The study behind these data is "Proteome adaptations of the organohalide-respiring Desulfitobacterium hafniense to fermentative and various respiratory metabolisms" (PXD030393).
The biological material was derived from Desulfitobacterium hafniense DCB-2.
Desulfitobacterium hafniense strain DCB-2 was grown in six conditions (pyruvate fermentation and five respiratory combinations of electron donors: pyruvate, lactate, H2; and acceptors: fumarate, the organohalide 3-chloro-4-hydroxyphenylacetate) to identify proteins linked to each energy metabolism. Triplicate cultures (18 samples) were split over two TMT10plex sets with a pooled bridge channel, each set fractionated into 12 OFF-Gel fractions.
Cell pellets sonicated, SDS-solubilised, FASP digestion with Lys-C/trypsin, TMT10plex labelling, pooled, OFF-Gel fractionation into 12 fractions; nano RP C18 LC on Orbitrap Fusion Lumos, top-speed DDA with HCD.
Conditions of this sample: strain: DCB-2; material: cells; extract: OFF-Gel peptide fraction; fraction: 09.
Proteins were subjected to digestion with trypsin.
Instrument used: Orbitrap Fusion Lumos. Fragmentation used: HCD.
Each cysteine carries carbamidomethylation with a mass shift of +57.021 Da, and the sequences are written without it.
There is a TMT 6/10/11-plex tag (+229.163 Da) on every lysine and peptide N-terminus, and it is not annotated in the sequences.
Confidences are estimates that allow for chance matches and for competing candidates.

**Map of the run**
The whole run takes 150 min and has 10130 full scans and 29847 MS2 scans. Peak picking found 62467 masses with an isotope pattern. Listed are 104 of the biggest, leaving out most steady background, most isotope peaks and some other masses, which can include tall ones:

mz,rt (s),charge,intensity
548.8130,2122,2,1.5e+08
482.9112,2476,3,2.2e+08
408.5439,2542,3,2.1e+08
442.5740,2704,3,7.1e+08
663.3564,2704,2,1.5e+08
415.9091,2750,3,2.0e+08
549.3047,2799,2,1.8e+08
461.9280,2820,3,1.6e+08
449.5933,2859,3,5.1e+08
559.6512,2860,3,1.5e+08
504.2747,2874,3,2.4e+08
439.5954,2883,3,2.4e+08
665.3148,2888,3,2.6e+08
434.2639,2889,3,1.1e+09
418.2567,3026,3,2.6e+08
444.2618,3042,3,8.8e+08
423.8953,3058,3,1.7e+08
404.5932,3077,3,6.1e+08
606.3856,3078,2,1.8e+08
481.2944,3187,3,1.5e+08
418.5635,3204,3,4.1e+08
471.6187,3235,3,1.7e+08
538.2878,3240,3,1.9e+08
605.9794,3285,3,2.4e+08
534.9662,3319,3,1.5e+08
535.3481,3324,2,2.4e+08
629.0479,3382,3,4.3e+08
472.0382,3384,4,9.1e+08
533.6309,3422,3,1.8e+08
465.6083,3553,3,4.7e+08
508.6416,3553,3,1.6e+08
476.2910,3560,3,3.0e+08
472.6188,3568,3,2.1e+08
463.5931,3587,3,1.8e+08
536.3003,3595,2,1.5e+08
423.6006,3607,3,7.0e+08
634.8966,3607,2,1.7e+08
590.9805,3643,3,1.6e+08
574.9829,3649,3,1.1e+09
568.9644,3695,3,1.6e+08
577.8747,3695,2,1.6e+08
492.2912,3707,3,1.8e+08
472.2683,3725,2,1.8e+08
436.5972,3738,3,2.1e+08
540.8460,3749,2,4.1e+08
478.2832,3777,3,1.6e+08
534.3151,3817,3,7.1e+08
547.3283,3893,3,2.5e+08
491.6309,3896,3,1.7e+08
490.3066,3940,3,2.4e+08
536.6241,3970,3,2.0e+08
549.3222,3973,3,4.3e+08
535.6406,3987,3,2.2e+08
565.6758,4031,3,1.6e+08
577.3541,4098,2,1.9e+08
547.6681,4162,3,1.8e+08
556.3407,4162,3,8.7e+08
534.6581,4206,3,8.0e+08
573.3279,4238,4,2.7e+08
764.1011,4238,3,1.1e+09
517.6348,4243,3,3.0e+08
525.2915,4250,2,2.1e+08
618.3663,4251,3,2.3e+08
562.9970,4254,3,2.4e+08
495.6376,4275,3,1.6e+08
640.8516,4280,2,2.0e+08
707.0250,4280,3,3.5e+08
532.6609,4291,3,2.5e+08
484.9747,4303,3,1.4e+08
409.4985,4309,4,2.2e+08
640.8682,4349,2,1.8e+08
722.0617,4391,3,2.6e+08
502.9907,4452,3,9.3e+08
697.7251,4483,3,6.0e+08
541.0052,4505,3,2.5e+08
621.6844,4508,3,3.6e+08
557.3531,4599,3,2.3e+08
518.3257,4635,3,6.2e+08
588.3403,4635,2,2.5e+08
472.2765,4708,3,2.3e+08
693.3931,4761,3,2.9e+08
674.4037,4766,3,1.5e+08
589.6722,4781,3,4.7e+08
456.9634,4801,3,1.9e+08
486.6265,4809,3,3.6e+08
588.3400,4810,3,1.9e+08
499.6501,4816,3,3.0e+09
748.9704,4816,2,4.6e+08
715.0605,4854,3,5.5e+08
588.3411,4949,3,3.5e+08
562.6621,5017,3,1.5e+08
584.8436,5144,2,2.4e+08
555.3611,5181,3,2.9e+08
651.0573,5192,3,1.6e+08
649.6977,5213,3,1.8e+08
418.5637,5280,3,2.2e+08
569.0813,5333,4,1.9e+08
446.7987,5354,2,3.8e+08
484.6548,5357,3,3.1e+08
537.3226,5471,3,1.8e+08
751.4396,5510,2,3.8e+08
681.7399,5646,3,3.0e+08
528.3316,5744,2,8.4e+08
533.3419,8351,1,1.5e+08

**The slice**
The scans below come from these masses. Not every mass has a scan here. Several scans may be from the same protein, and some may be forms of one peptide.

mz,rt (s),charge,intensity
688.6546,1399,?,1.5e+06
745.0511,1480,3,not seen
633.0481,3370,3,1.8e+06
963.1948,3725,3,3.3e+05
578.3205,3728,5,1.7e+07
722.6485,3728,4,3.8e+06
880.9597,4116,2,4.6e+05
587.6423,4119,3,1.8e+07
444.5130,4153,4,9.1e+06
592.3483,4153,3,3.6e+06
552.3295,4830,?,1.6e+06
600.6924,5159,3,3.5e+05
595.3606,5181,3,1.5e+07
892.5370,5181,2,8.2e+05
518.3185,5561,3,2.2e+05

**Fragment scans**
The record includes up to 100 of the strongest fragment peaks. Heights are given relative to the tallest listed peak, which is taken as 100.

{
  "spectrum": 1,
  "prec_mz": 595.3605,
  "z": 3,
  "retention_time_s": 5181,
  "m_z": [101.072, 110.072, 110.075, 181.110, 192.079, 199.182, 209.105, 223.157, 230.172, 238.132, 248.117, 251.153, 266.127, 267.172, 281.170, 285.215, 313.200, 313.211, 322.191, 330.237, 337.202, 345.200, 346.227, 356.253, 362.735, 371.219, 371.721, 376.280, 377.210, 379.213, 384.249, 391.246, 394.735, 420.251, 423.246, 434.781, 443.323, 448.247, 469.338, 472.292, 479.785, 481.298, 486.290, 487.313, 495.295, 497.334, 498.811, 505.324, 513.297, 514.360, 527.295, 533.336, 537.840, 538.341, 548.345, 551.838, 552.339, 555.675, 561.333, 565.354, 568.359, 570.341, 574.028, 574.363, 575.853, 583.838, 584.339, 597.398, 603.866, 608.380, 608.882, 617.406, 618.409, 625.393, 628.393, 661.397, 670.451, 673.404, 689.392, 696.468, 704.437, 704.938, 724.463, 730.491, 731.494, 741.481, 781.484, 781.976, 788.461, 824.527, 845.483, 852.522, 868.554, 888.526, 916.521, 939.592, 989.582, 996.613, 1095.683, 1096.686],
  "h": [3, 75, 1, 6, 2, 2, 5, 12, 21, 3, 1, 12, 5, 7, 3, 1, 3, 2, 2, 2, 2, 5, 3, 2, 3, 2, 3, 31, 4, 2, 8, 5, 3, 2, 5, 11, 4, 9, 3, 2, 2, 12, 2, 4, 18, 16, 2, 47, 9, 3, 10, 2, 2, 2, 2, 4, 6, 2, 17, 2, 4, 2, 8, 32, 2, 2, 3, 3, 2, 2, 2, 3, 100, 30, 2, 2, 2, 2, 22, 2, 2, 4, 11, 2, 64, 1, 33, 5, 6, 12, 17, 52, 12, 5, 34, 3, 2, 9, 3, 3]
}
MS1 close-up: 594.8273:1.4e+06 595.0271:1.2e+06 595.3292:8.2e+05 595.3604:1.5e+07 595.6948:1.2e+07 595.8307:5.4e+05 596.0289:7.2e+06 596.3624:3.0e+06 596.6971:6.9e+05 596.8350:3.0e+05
Proposed sequence: M[Oxidation]AIQVGAHLLEK
ID confidence: 0.99
From: Alanine dehydrogenase (Dhaf_2068, B8FRW7)
Fragment assignments: 376.28: y1 | 505.32: y2 | 618.41: y3 | 731.49: y4 | 868.55: y5 | 434.78: y5++ | 939.59: y6 | 996.61: y7 | 498.81: y7++ | 1095.68: y8 | 548.35: y8++ | 704.44: y11++ | 377.21: b1 | 448.25: b2 | 561.33: b3 | 689.39: b4 | 788.46: b5 | 845.48: b6 | 916.52: b7 | 527.30: b8++ | 583.84: b9++ | 487.31: y2-H2O | 603.87: y9-NH3++ | 384.25: b2-CH4SO | 497.33: b3-CH4SO | 625.39: b4-CH4SO | 724.46: b5-CH4SO | 781.48: b6-CH4SO | 852.52: b7-CH4SO | 989.58: b8-CH4SO | 420.25: a2 | 533.34: a3 | 661.40: a4 | 888.53: a7 | 574.03: prec-CH4SO+++ | 181.11: int. AH-CO | 209.11: int. AH | 223.16: int. HL-CO | 251.15: int. HL | 266.13: int. GAH | 322.19: int. AHL | 379.21: int. GAHL | 101.07: immonium Q | 110.07: immonium H | 230.17: tag ion | 584.34: b9++ isotope | 1096.69: y8 isotope

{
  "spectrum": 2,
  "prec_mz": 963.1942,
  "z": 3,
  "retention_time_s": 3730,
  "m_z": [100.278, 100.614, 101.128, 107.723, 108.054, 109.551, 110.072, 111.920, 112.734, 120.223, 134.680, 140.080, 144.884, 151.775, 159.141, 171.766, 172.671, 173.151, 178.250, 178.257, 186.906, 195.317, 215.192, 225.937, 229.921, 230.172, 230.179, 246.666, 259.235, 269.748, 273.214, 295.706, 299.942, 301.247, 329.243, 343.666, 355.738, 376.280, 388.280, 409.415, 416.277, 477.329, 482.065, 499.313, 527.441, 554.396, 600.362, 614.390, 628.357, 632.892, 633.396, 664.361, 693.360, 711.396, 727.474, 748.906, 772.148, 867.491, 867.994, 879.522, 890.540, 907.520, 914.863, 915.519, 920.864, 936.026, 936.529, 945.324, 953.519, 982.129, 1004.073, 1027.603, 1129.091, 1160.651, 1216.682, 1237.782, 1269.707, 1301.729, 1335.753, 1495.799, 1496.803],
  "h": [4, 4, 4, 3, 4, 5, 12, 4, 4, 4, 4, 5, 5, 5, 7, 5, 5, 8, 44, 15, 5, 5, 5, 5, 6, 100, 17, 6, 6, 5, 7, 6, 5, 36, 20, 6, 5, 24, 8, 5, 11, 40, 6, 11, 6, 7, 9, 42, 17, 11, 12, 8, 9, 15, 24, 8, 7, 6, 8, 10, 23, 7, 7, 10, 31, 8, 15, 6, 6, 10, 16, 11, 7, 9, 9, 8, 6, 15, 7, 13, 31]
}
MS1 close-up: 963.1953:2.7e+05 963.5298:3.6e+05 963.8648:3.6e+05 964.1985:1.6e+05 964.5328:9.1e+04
Proposed sequence: VSM[Oxidation]EM[Oxidation]PVKPENQHYLHTK
ID confidence: 0.99
From: Riboflavin biosynthesis protein RibBA (ribBA, B8FXB5)
Fragment assignments: 376.28: y1 | 477.33: y2 | 614.39: y3 | 727.47: y4 | 890.54: y5 | 1027.60: y6 | 1269.71: y8 | 1495.80: y10 | 329.24: b1 | 416.28: b2 | 499.31: b3-CH4SO | 628.36: b4-CH4SO | 1129.09: b15-NH3++ | 301.25: a1 | 388.28: a2 | 554.40: int. PVK | 110.07: immonium H | 230.17: tag ion

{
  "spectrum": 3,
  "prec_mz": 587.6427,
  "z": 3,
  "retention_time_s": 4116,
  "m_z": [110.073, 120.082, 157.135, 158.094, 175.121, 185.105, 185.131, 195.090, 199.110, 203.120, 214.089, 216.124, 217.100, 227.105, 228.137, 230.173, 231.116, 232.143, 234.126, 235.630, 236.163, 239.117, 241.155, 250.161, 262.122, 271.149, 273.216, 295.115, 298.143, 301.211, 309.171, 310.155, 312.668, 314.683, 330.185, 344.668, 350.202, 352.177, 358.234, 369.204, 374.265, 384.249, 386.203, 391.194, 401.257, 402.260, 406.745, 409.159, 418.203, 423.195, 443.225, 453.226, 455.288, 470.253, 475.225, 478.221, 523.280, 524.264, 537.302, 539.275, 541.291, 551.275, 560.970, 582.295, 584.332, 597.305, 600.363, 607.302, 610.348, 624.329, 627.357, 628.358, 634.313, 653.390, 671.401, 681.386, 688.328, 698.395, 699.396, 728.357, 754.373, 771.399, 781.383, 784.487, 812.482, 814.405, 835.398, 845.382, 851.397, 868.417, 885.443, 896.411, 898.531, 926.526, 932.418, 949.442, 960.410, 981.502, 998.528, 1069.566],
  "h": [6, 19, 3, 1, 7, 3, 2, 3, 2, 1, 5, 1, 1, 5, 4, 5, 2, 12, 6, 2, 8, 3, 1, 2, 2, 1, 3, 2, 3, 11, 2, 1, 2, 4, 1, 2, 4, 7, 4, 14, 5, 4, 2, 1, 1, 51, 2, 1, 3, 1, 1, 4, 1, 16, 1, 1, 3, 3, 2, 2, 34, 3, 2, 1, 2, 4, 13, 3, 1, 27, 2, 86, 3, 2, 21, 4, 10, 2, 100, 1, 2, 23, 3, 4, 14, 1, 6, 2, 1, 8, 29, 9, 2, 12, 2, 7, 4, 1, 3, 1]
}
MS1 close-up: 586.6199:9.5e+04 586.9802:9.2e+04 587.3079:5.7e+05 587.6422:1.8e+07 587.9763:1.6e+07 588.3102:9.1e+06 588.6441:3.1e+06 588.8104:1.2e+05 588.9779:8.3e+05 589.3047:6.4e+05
Proposed sequence: ATPEAINFM[Oxidation]ATHGR
ID confidence: 0.99
From: Riboflavin biosynthesis protein RibBA (ribBA, B8FXB5)
Fragment assignments: 175.12: y1 | 232.14: y2 | 369.20: y3 | 185.11: y3++ | 470.25: y4 | 235.63: y4++ | 541.29: y5 | 271.15: y5++ | 688.33: y6 | 344.67: y6++ | 835.40: y7 | 418.20: y7++ | 949.44: y8 | 475.23: y8++ | 301.21: b1 | 402.26: b2 | 628.36: b4 | 699.40: b5 | 812.48: b6 | 926.53: b7 | 158.09: y1-NH3 | 352.18: y3-NH3 | 453.23: y4-NH3 | 523.28: y5-H2O | 524.26: y5-NH3 | 624.33: y6-CH4SO | 312.67: y6-CH4SO++ | 771.40: y7-CH4SO | 386.20: y7-CH4SO++ | 885.44: y8-CH4SO | 932.42: y8-NH3 | 443.23: y8-CH4SO++ | 998.53: y9-CH4SO | 1069.57: y10-CH4SO | 384.25: b2-H2O | 610.35: b4-H2O | 681.39: b5-H2O | 273.22: a1 | 374.27: a2 | 600.36: a4 | 671.40: a5 | 784.49: a6 | 898.53: a7 | 157.14: int. AI-CO | 185.13: int. AI | 195.09: int. HG | 199.11: int. TP | 227.11: int. PE | 228.14: int. IN | 234.13: int. NF-CO | 239.12: int. TH | 262.12: int. NF | 295.12: int. FM[Oxidation] | 298.14: int. PEA | 310.16: int. ATH | 409.16: int. NFM[Oxidation] | 110.07: immonium H | 120.08: immonium F | 230.17: tag ion

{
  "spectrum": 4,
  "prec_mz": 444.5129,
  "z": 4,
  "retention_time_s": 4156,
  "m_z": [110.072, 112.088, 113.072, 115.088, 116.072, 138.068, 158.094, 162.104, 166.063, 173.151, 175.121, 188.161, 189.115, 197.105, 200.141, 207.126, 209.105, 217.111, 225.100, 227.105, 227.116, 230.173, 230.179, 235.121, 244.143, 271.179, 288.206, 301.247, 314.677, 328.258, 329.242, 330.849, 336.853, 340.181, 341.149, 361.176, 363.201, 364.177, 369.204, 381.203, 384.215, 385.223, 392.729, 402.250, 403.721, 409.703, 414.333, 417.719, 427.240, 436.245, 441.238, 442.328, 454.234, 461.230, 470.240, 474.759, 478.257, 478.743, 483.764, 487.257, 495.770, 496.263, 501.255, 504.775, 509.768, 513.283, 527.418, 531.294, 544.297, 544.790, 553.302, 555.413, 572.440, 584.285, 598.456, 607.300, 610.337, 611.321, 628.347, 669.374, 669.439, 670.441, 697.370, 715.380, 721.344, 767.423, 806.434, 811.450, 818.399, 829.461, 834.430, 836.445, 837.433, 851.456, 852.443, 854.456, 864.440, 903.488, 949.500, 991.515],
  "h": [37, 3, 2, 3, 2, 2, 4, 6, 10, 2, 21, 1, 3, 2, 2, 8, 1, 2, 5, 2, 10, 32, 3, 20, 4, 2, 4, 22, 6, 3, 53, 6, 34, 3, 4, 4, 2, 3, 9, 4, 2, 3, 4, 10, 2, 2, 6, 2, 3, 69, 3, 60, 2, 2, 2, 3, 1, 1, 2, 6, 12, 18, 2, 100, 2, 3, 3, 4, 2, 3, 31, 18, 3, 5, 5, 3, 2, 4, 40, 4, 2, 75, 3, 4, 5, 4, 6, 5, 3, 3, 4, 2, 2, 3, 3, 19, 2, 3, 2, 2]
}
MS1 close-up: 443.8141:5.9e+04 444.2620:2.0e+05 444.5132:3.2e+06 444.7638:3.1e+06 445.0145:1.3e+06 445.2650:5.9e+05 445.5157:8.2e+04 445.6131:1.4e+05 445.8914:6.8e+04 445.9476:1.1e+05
Proposed sequence: VLLDPHSRPENLR
ID confidence: 0.99
From: Riboflavin biosynthesis protein RibBA (ribBA, B8FXB5)
Fragment assignments: 175.12: y1 | 288.21: y2 | 402.25: y3 | 531.29: y4 | 628.35: y5 | 314.68: y5++ | 392.73: y6++ | 436.25: y7++ | 504.78: y8++ | 336.85: y8+++ | 553.30: y9++ | 369.20: y9+++ | 329.24: b1 | 442.33: b2 | 555.41: b3 | 670.44: b4 | 158.09: y1-NH3 | 271.18: y2-NH3 | 385.22: y3-NH3 | 513.28: y4-H2O | 610.34: y5-H2O | 611.32: y5-NH3 | 767.42: y6-NH3 | 384.22: y6-NH3++ | 854.46: y7-NH3 | 427.24: y7-H2O++ | 991.52: y8-NH3 | 495.77: y8-H2O++ | 496.26: y8-NH3++ | 544.30: y9-H2O++ | 544.79: y9-NH3++ | 301.25: a1 | 414.33: a2 | 527.42: a3 | 197.11: int. HS-CO | 207.13: int. PH-CO | 225.10: int. HS | 227.11: int. PE | 235.12: int. PH | 244.14: int. SR | 341.15: int. PEN | 381.20: int. HSR | 454.23: int. PENL | 470.24: int. SRPE | 478.26: int. PHSR | 110.07: immonium H | 112.09: immonium R-NH3 | 230.17: tag ion

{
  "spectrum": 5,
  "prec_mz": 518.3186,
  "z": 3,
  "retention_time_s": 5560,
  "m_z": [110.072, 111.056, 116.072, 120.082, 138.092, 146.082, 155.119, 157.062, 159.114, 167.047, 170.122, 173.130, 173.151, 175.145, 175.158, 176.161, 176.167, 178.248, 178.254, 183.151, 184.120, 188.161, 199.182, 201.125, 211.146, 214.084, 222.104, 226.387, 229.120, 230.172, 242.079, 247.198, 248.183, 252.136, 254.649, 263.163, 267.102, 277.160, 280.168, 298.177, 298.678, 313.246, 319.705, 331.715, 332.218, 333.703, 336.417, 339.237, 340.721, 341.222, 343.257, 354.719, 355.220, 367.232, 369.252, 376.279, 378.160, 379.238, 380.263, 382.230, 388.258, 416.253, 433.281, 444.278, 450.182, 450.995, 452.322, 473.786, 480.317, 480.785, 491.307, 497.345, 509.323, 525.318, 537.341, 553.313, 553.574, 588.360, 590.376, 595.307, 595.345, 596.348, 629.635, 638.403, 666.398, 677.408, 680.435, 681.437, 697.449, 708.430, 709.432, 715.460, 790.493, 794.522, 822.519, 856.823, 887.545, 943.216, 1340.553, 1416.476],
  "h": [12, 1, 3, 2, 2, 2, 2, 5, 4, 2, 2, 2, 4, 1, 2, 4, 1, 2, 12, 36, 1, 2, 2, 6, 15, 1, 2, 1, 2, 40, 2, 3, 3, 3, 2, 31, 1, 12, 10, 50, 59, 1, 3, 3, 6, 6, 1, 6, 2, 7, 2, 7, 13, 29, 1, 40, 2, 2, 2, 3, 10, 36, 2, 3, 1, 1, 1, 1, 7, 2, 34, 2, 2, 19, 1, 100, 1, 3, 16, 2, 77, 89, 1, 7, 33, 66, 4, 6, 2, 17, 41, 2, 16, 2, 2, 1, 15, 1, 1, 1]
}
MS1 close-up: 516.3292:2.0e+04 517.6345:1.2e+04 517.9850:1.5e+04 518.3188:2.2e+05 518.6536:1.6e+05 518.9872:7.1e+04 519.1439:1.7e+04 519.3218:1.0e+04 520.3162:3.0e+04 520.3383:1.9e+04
Proposed sequence: WHIPLSVDK
ID confidence: 0.99
From: Uncharacterized protein (Dhaf_0913, B8FY89)
Fragment assignments: 376.28: y1 | 491.31: y2 | 590.38: y3 | 677.41: y4 | 790.49: y5 | 887.55: y6 | 444.28: y6++ | 416.25: b1 | 553.31: b2 | 277.16: b2++ | 666.40: b3 | 333.70: b3++ | 382.23: b4++ | 388.26: a1 | 525.32: a2 | 638.40: a3 | 280.17: int. PLS-H2O | 298.18: int. PLS | 110.07: immonium H | 230.17: tag ion

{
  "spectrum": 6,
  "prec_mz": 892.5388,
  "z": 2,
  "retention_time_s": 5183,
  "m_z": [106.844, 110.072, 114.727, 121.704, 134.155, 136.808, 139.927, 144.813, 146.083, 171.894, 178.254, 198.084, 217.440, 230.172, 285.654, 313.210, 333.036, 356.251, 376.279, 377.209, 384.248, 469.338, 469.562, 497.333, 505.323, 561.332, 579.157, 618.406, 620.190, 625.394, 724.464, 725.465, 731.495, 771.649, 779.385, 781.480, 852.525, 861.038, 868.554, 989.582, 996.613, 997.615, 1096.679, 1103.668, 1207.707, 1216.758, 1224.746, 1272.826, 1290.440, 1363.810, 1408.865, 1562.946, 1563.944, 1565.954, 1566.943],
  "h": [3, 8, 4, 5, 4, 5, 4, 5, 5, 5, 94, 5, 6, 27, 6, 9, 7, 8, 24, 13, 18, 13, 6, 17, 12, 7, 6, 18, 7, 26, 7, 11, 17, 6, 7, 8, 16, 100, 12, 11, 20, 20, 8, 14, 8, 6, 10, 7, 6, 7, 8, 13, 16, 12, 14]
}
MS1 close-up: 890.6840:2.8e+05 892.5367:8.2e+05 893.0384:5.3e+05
The same neutral mass as scan 1, at another charge and at about the same time. The peaks in common include that scan's b1, b3, y1, y2, y3, y4, y5 and y7.
Proposed sequence: M[Oxidation]AIQVGAHLLEK
ID confidence: 0.99
From: Alanine dehydrogenase (Dhaf_2068, B8FRW7)
Fragment assignments: 376.28: y1 | 505.32: y2 | 618.41: y3 | 731.50: y4 | 868.55: y5 | 996.61: y7 | 377.21: b1 | 561.33: b3 | 384.25: b2-CH4SO | 497.33: b3-CH4SO | 625.39: b4-CH4SO | 724.46: b5-CH4SO | 781.48: b6-CH4SO | 852.53: b7-CH4SO | 989.58: b8-CH4SO | 110.07: immonium H | 230.17: tag ion | 997.62: y7 isotope

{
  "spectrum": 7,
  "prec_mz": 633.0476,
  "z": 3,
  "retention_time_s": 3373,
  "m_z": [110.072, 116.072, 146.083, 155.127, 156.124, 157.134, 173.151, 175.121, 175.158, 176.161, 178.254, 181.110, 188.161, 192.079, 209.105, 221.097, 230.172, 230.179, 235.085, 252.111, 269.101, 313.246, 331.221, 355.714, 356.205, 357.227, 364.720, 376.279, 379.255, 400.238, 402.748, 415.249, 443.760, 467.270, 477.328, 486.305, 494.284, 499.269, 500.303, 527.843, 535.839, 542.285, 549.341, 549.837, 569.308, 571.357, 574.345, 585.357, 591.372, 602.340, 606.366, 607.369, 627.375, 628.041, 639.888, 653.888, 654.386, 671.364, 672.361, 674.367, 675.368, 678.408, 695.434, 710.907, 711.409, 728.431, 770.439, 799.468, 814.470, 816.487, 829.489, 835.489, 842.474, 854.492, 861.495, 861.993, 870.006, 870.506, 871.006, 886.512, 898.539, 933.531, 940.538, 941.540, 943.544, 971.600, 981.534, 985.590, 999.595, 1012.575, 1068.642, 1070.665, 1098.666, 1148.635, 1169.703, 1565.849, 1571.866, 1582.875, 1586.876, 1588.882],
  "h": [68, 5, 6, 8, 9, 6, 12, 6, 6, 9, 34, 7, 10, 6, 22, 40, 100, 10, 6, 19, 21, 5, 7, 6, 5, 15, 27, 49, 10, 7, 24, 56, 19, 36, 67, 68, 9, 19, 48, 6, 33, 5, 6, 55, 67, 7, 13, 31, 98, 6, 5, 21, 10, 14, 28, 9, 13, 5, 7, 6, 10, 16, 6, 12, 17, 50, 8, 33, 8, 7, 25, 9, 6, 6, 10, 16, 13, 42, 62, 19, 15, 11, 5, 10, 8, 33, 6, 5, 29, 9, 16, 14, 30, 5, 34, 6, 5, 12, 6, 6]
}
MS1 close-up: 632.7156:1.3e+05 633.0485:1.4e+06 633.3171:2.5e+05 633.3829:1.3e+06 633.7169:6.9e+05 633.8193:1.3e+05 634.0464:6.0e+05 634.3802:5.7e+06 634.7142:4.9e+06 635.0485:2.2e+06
Proposed sequence: unassigned

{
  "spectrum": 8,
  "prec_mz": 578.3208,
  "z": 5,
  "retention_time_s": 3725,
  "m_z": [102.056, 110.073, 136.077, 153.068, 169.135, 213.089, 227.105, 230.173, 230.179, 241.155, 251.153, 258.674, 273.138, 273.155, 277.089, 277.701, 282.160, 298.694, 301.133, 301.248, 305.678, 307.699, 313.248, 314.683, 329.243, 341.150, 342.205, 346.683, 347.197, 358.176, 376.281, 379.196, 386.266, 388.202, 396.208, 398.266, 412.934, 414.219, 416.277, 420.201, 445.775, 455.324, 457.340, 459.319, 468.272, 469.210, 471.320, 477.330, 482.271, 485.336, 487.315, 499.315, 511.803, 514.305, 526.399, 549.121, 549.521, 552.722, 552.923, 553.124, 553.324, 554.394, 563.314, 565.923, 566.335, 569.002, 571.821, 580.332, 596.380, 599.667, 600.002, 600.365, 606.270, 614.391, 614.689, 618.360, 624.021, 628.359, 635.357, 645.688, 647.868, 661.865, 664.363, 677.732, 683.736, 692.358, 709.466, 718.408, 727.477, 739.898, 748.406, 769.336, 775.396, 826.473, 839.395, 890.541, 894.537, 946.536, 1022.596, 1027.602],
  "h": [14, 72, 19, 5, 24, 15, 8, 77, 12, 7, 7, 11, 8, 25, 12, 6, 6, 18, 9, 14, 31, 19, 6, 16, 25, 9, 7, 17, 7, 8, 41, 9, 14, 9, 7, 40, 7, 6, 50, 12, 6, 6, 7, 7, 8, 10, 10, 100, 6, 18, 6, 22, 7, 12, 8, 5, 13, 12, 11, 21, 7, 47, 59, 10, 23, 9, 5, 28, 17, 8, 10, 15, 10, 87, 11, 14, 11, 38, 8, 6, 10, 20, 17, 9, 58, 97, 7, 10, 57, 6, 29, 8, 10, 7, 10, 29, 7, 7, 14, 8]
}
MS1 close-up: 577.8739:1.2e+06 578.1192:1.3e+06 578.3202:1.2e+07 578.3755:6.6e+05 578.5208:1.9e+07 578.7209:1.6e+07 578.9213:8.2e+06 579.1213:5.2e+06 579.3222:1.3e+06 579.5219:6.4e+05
The same neutral mass as scan 2, in a different charge state and at about the same time. Recurring here: that scan's b1, b2, y1, y2, y3, y4, y5 and y6.
Proposed sequence: VSM[Oxidation]EM[Oxidation]PVKPENQHYLHTK
ID confidence: 0.99
From: Riboflavin biosynthesis protein RibBA (ribBA, B8FXB5)
Fragment assignments: 376.28: y1 | 477.33: y2 | 614.39: y3 | 307.70: y3++ | 727.48: y4 | 890.54: y5 | 445.78: y5++ | 1027.60: y6 | 514.31: y6++ | 635.36: y8++ | 748.41: y10++ | 618.36: y11+++ | 683.74: y13+++ | 329.24: b1 | 416.28: b2 | 563.31: b3 | 692.36: b4 | 839.40: b5 | 459.32: y2-H2O | 596.38: y3-H2O | 298.69: y3-H2O++ | 709.47: y4-H2O | 739.90: y10-NH3++ | 398.27: b2-H2O | 499.32: b3-CH4SO | 628.36: b4-CH4SO | 775.40: b5-CH4SO | 301.25: a1 | 664.36: a4 | 227.11: int. PE | 251.15: int. LH | 273.14: int. HY-CO | 277.09: int. M[Oxidation]E | 301.13: int. HY | 341.15: int. PEN | 414.22: int. HYL | 455.32: int. KP | 457.34: int. VK | 469.21: int. PENQ | 554.39: int. PVK | 606.27: int. PENQH | 769.34: int. PENQHY | 894.54: int. PVKPEN | 102.06: immonium E | 110.07: immonium H | 136.08: immonium Y | 230.17: tag ion

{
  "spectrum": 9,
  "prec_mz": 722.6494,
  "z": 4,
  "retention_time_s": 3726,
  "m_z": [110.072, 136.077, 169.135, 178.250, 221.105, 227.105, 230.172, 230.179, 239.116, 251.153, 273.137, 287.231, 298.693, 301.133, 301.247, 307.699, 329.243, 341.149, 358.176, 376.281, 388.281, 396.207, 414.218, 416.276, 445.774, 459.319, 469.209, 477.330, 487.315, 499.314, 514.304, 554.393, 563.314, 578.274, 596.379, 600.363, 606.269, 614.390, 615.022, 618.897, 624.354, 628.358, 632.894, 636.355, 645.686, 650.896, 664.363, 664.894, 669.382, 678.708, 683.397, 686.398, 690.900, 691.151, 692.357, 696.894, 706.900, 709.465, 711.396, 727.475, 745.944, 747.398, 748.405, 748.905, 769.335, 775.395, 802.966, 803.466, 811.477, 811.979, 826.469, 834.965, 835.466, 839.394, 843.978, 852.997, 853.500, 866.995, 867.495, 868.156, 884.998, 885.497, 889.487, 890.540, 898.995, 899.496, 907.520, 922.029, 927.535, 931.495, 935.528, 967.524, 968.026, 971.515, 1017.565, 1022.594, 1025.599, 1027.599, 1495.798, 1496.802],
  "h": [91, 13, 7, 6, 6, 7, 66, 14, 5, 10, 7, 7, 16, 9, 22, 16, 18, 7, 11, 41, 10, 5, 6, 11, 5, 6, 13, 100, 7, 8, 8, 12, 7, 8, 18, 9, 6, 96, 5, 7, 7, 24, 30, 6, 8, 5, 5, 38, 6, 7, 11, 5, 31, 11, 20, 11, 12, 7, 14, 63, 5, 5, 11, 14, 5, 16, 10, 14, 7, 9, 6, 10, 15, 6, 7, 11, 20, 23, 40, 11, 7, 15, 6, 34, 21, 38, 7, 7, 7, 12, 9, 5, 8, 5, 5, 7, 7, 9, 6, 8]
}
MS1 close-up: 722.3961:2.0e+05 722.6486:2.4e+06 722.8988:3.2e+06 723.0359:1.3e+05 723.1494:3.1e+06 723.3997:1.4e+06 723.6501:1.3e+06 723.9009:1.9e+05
The same neutral mass as scan 8, at another charge and at about the same time. The peaks in common include that scan's y3, y3++, y4, y5, y5++, y6, y6++ and y10++.
Proposed sequence: VSM[Oxidation]EM[Oxidation]PVKPENQHYLHTK
ID confidence: 0.99
From: Riboflavin biosynthesis protein RibBA (ribBA, B8FXB5)
Fragment assignments: 376.28: y1 | 477.33: y2 | 614.39: y3 | 307.70: y3++ | 727.48: y4 | 890.54: y5 | 445.77: y5++ | 1027.60: y6 | 514.30: y6++ | 1495.80: y10 | 748.41: y10++ | 329.24: b1 | 416.28: b2 | 563.31: b3 | 692.36: b4 | 839.39: b5 | 696.89: b8++ | 459.32: y2-H2O | 596.38: y3-H2O | 298.69: y3-H2O++ | 709.47: y4-H2O | 499.31: b3-CH4SO | 628.36: b4-CH4SO | 775.40: b5-CH4SO | 971.52: b7-CH4SO | 301.25: a1 | 388.28: a2 | 664.36: a4 | 221.11: int. HT-H2O | 227.11: int. PE | 239.12: int. HT | 251.15: int. LH | 273.14: int. HY-CO | 301.13: int. HY | 341.15: int. PEN | 414.22: int. HYL | 469.21: int. PENQ | 554.39: int. PVK | 606.27: int. PENQH | 769.34: int. PENQHY | 110.07: immonium H | 136.08: immonium Y | 230.17: tag ion | 748.91: y10++ isotope | 1496.80: y10 isotope

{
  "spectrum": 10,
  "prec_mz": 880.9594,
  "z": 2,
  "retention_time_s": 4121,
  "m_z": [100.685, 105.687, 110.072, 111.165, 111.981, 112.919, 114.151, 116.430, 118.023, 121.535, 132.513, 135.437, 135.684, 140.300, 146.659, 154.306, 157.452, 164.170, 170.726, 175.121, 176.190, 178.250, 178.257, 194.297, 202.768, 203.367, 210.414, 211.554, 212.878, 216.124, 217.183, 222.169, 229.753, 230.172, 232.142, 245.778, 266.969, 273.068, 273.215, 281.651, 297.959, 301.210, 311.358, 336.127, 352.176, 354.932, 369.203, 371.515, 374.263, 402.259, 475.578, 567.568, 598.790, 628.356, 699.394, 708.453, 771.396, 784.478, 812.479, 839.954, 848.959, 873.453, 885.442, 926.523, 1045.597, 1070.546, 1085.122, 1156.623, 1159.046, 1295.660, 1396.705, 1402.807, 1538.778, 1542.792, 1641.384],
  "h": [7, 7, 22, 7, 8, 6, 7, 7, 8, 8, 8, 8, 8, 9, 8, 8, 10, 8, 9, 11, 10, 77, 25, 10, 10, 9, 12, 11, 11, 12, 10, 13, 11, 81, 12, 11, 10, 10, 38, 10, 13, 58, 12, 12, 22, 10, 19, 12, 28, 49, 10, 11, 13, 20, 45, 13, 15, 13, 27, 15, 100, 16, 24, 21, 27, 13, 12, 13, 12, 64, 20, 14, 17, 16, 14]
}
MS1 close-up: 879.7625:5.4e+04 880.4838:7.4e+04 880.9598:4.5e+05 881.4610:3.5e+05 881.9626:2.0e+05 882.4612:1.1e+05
The same neutral mass as scan 3, at another charge and at about the same time. Recurring here: scan 3's b2, b4, b5, b6, b7, y1, y2 and y3.
Proposed sequence: ATPEAINFM[Oxidation]ATHGR
ID confidence: 0.99
From: Riboflavin biosynthesis protein RibBA (ribBA, B8FXB5)
Fragment assignments: 175.12: y1 | 232.14: y2 | 369.20: y3 | 301.21: b1 | 402.26: b2 | 628.36: b4 | 699.39: b5 | 812.48: b6 | 926.52: b7 | 352.18: y3-NH3 | 771.40: y7-CH4SO | 885.44: y8-CH4SO | 1295.66: y12-CH4SO | 1396.71: y13-CH4SO | 1156.62: b9-CH4SO | 273.22: a1 | 374.26: a2 | 848.96: prec-CH4SO++ | 110.07: immonium H | 230.17: tag ion

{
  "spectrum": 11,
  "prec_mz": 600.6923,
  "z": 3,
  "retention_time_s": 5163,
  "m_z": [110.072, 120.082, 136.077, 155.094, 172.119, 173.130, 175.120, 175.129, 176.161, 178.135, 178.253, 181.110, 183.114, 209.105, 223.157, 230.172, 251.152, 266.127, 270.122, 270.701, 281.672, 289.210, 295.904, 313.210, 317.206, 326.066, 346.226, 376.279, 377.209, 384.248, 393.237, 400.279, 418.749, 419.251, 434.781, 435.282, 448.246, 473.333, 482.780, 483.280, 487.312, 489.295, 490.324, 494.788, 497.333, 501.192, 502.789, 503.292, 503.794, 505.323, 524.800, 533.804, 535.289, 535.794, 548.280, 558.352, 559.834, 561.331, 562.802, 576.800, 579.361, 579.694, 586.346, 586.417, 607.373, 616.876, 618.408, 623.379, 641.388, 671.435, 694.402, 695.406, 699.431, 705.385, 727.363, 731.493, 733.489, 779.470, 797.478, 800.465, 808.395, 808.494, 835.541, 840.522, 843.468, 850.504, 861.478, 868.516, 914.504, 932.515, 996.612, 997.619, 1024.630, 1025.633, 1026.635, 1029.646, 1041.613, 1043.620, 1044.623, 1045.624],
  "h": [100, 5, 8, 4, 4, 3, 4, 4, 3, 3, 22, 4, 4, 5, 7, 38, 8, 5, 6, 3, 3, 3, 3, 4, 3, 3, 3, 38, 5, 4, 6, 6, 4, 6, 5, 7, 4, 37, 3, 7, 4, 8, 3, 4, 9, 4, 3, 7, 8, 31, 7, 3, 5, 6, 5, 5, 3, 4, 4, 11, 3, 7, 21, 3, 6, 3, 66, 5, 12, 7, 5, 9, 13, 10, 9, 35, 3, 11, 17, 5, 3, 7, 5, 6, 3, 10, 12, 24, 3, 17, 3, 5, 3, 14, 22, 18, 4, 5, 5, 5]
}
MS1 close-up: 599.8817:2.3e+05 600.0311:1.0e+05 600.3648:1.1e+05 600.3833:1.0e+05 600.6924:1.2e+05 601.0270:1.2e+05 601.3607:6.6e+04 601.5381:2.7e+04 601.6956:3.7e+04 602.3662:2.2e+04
Against scan 6, this peptide measures about 15.99 Da heavier. Recurring here: scan 6's y1, y2, y3, y4 and y7.
Proposed sequence: M[Dioxidation]AIQVGAHLLEK
ID confidence: 0.85
Other possibilities: something else (0.15)
From: Alanine dehydrogenase (Dhaf_2068, B8FRW7)
Fragment assignments: 376.28: y1 | 505.32: y2 | 618.41: y3 | 731.49: y4 | 434.78: y5++ | 996.61: y7 | 705.39: b4 | 861.48: b6 | 932.52: b7 | 535.29: b8++ | 487.31: y2-H2O | 843.47: b6-H2O | 914.50: b7-H2O | 266.13: int. GAH | 110.07: immonium H | 230.17: tag ion | 535.79: b8++ isotope

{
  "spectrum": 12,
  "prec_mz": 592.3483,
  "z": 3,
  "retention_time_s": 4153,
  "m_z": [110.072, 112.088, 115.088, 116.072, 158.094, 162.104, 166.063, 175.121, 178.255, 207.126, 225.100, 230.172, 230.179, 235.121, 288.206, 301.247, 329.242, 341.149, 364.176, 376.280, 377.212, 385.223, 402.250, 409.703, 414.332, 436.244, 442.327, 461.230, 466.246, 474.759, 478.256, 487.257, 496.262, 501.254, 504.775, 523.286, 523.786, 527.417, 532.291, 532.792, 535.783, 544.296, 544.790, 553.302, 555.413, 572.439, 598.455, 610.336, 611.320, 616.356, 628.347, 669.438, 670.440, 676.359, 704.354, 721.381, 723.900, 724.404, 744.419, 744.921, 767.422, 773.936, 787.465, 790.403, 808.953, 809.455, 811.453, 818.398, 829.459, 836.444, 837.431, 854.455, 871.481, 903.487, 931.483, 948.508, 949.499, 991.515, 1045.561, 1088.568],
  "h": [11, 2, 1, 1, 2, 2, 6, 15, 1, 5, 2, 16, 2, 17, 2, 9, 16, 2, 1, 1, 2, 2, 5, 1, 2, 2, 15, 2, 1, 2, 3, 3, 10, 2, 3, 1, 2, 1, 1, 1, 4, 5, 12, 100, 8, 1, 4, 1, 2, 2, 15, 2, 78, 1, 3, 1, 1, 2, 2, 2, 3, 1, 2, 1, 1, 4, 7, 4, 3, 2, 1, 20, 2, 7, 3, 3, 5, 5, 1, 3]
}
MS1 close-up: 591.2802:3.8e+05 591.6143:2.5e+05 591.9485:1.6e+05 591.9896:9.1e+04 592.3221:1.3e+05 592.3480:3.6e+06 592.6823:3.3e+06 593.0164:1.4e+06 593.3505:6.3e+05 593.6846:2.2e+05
Same neutral mass as scan 4, in a different charge state and at about the same time. Shared peaks include that scan's b4, y1, y2, y3, y5, y7++, y8++ and y9++.
Proposed sequence: VLLDPHSRPENLR
ID confidence: 0.99
From: Riboflavin biosynthesis protein RibBA (ribBA, B8FXB5)
Fragment assignments: 175.12: y1 | 288.21: y2 | 402.25: y3 | 628.35: y5 | 871.48: y7 | 436.24: y7++ | 504.78: y8++ | 553.30: y9++ | 723.90: y12++ | 329.24: b1 | 442.33: b2 | 555.41: b3 | 670.44: b4 | 744.42: b11++ | 158.09: y1-NH3 | 385.22: y3-NH3 | 610.34: y5-H2O | 611.32: y5-NH3 | 767.42: y6-NH3 | 854.46: y7-NH3 | 991.52: y8-NH3 | 496.26: y8-NH3++ | 1088.57: y9-NH3 | 544.30: y9-H2O++ | 544.79: y9-NH3++ | 301.25: a1 | 414.33: a2 | 527.42: a3 | 207.13: int. PH-CO | 225.10: int. HS | 235.12: int. PH | 341.15: int. PEN | 478.26: int. PHSR | 704.35: int. PHSRPE | 110.07: immonium H | 112.09: immonium R-NH3 | 230.17: tag ion | 744.92: b11++ isotope

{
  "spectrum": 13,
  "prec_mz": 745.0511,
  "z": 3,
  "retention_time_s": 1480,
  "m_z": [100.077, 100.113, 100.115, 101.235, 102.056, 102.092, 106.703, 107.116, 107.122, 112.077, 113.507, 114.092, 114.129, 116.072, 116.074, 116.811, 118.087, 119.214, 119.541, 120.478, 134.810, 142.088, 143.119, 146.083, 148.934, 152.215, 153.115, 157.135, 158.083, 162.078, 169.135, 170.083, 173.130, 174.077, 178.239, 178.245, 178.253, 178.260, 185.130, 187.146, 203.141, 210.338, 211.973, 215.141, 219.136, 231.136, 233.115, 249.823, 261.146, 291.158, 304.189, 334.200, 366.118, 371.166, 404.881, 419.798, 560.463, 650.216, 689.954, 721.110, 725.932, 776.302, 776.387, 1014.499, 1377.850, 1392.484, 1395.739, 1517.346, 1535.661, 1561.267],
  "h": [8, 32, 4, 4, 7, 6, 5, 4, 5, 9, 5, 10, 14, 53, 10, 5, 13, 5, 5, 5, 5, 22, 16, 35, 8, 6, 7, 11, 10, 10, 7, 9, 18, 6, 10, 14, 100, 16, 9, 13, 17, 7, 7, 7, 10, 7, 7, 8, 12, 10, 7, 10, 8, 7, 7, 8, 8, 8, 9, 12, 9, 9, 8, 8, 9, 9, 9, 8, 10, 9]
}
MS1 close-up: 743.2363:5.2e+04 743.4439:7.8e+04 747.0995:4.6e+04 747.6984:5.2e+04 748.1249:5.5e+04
Proposed sequence: no reliable match

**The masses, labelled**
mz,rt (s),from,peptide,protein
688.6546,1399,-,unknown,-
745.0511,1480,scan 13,unknown,-
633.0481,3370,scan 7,unknown,-
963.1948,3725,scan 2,VSM[Oxidation]EM[Oxidation]PVKPENQHYLHTK,ribBA
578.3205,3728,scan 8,VSM[Oxidation]EM[Oxidation]PVKPENQHYLHTK,ribBA
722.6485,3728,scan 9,VSM[Oxidation]EM[Oxidation]PVKPENQHYLHTK,ribBA
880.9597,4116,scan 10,ATPEAINFM[Oxidation]ATHGR,ribBA
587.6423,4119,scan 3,ATPEAINFM[Oxidation]ATHGR,ribBA
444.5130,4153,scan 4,VLLDPHSRPENLR,ribBA
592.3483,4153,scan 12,VLLDPHSRPENLR,ribBA
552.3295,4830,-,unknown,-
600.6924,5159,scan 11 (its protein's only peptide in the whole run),M[Dioxidation]AIQVGAHLLEK,Alanine dehydrogenase (B8FRW7) (rests on one peptide)
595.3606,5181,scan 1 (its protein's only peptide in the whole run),M[Oxidation]AIQVGAHLLEK,Alanine dehydrogenase (B8FRW7) (rests on one peptide)
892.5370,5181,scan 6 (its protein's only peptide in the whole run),M[Oxidation]AIQVGAHLLEK,Alanine dehydrogenase (B8FRW7) (rests on one peptide)
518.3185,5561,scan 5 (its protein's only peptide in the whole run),WHIPLSVDK,Uncharacterized protein (B8FY89) (rests on one peptide)

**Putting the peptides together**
- Scans 2, 3, 4, 8, 9, 10 and 12: 3 peptides of Riboflavin biosynthesis protein RibBA (ribBA, B8FXB5). These scans cover residues 42-55, 111-123 and 373-390 of its 402 residues.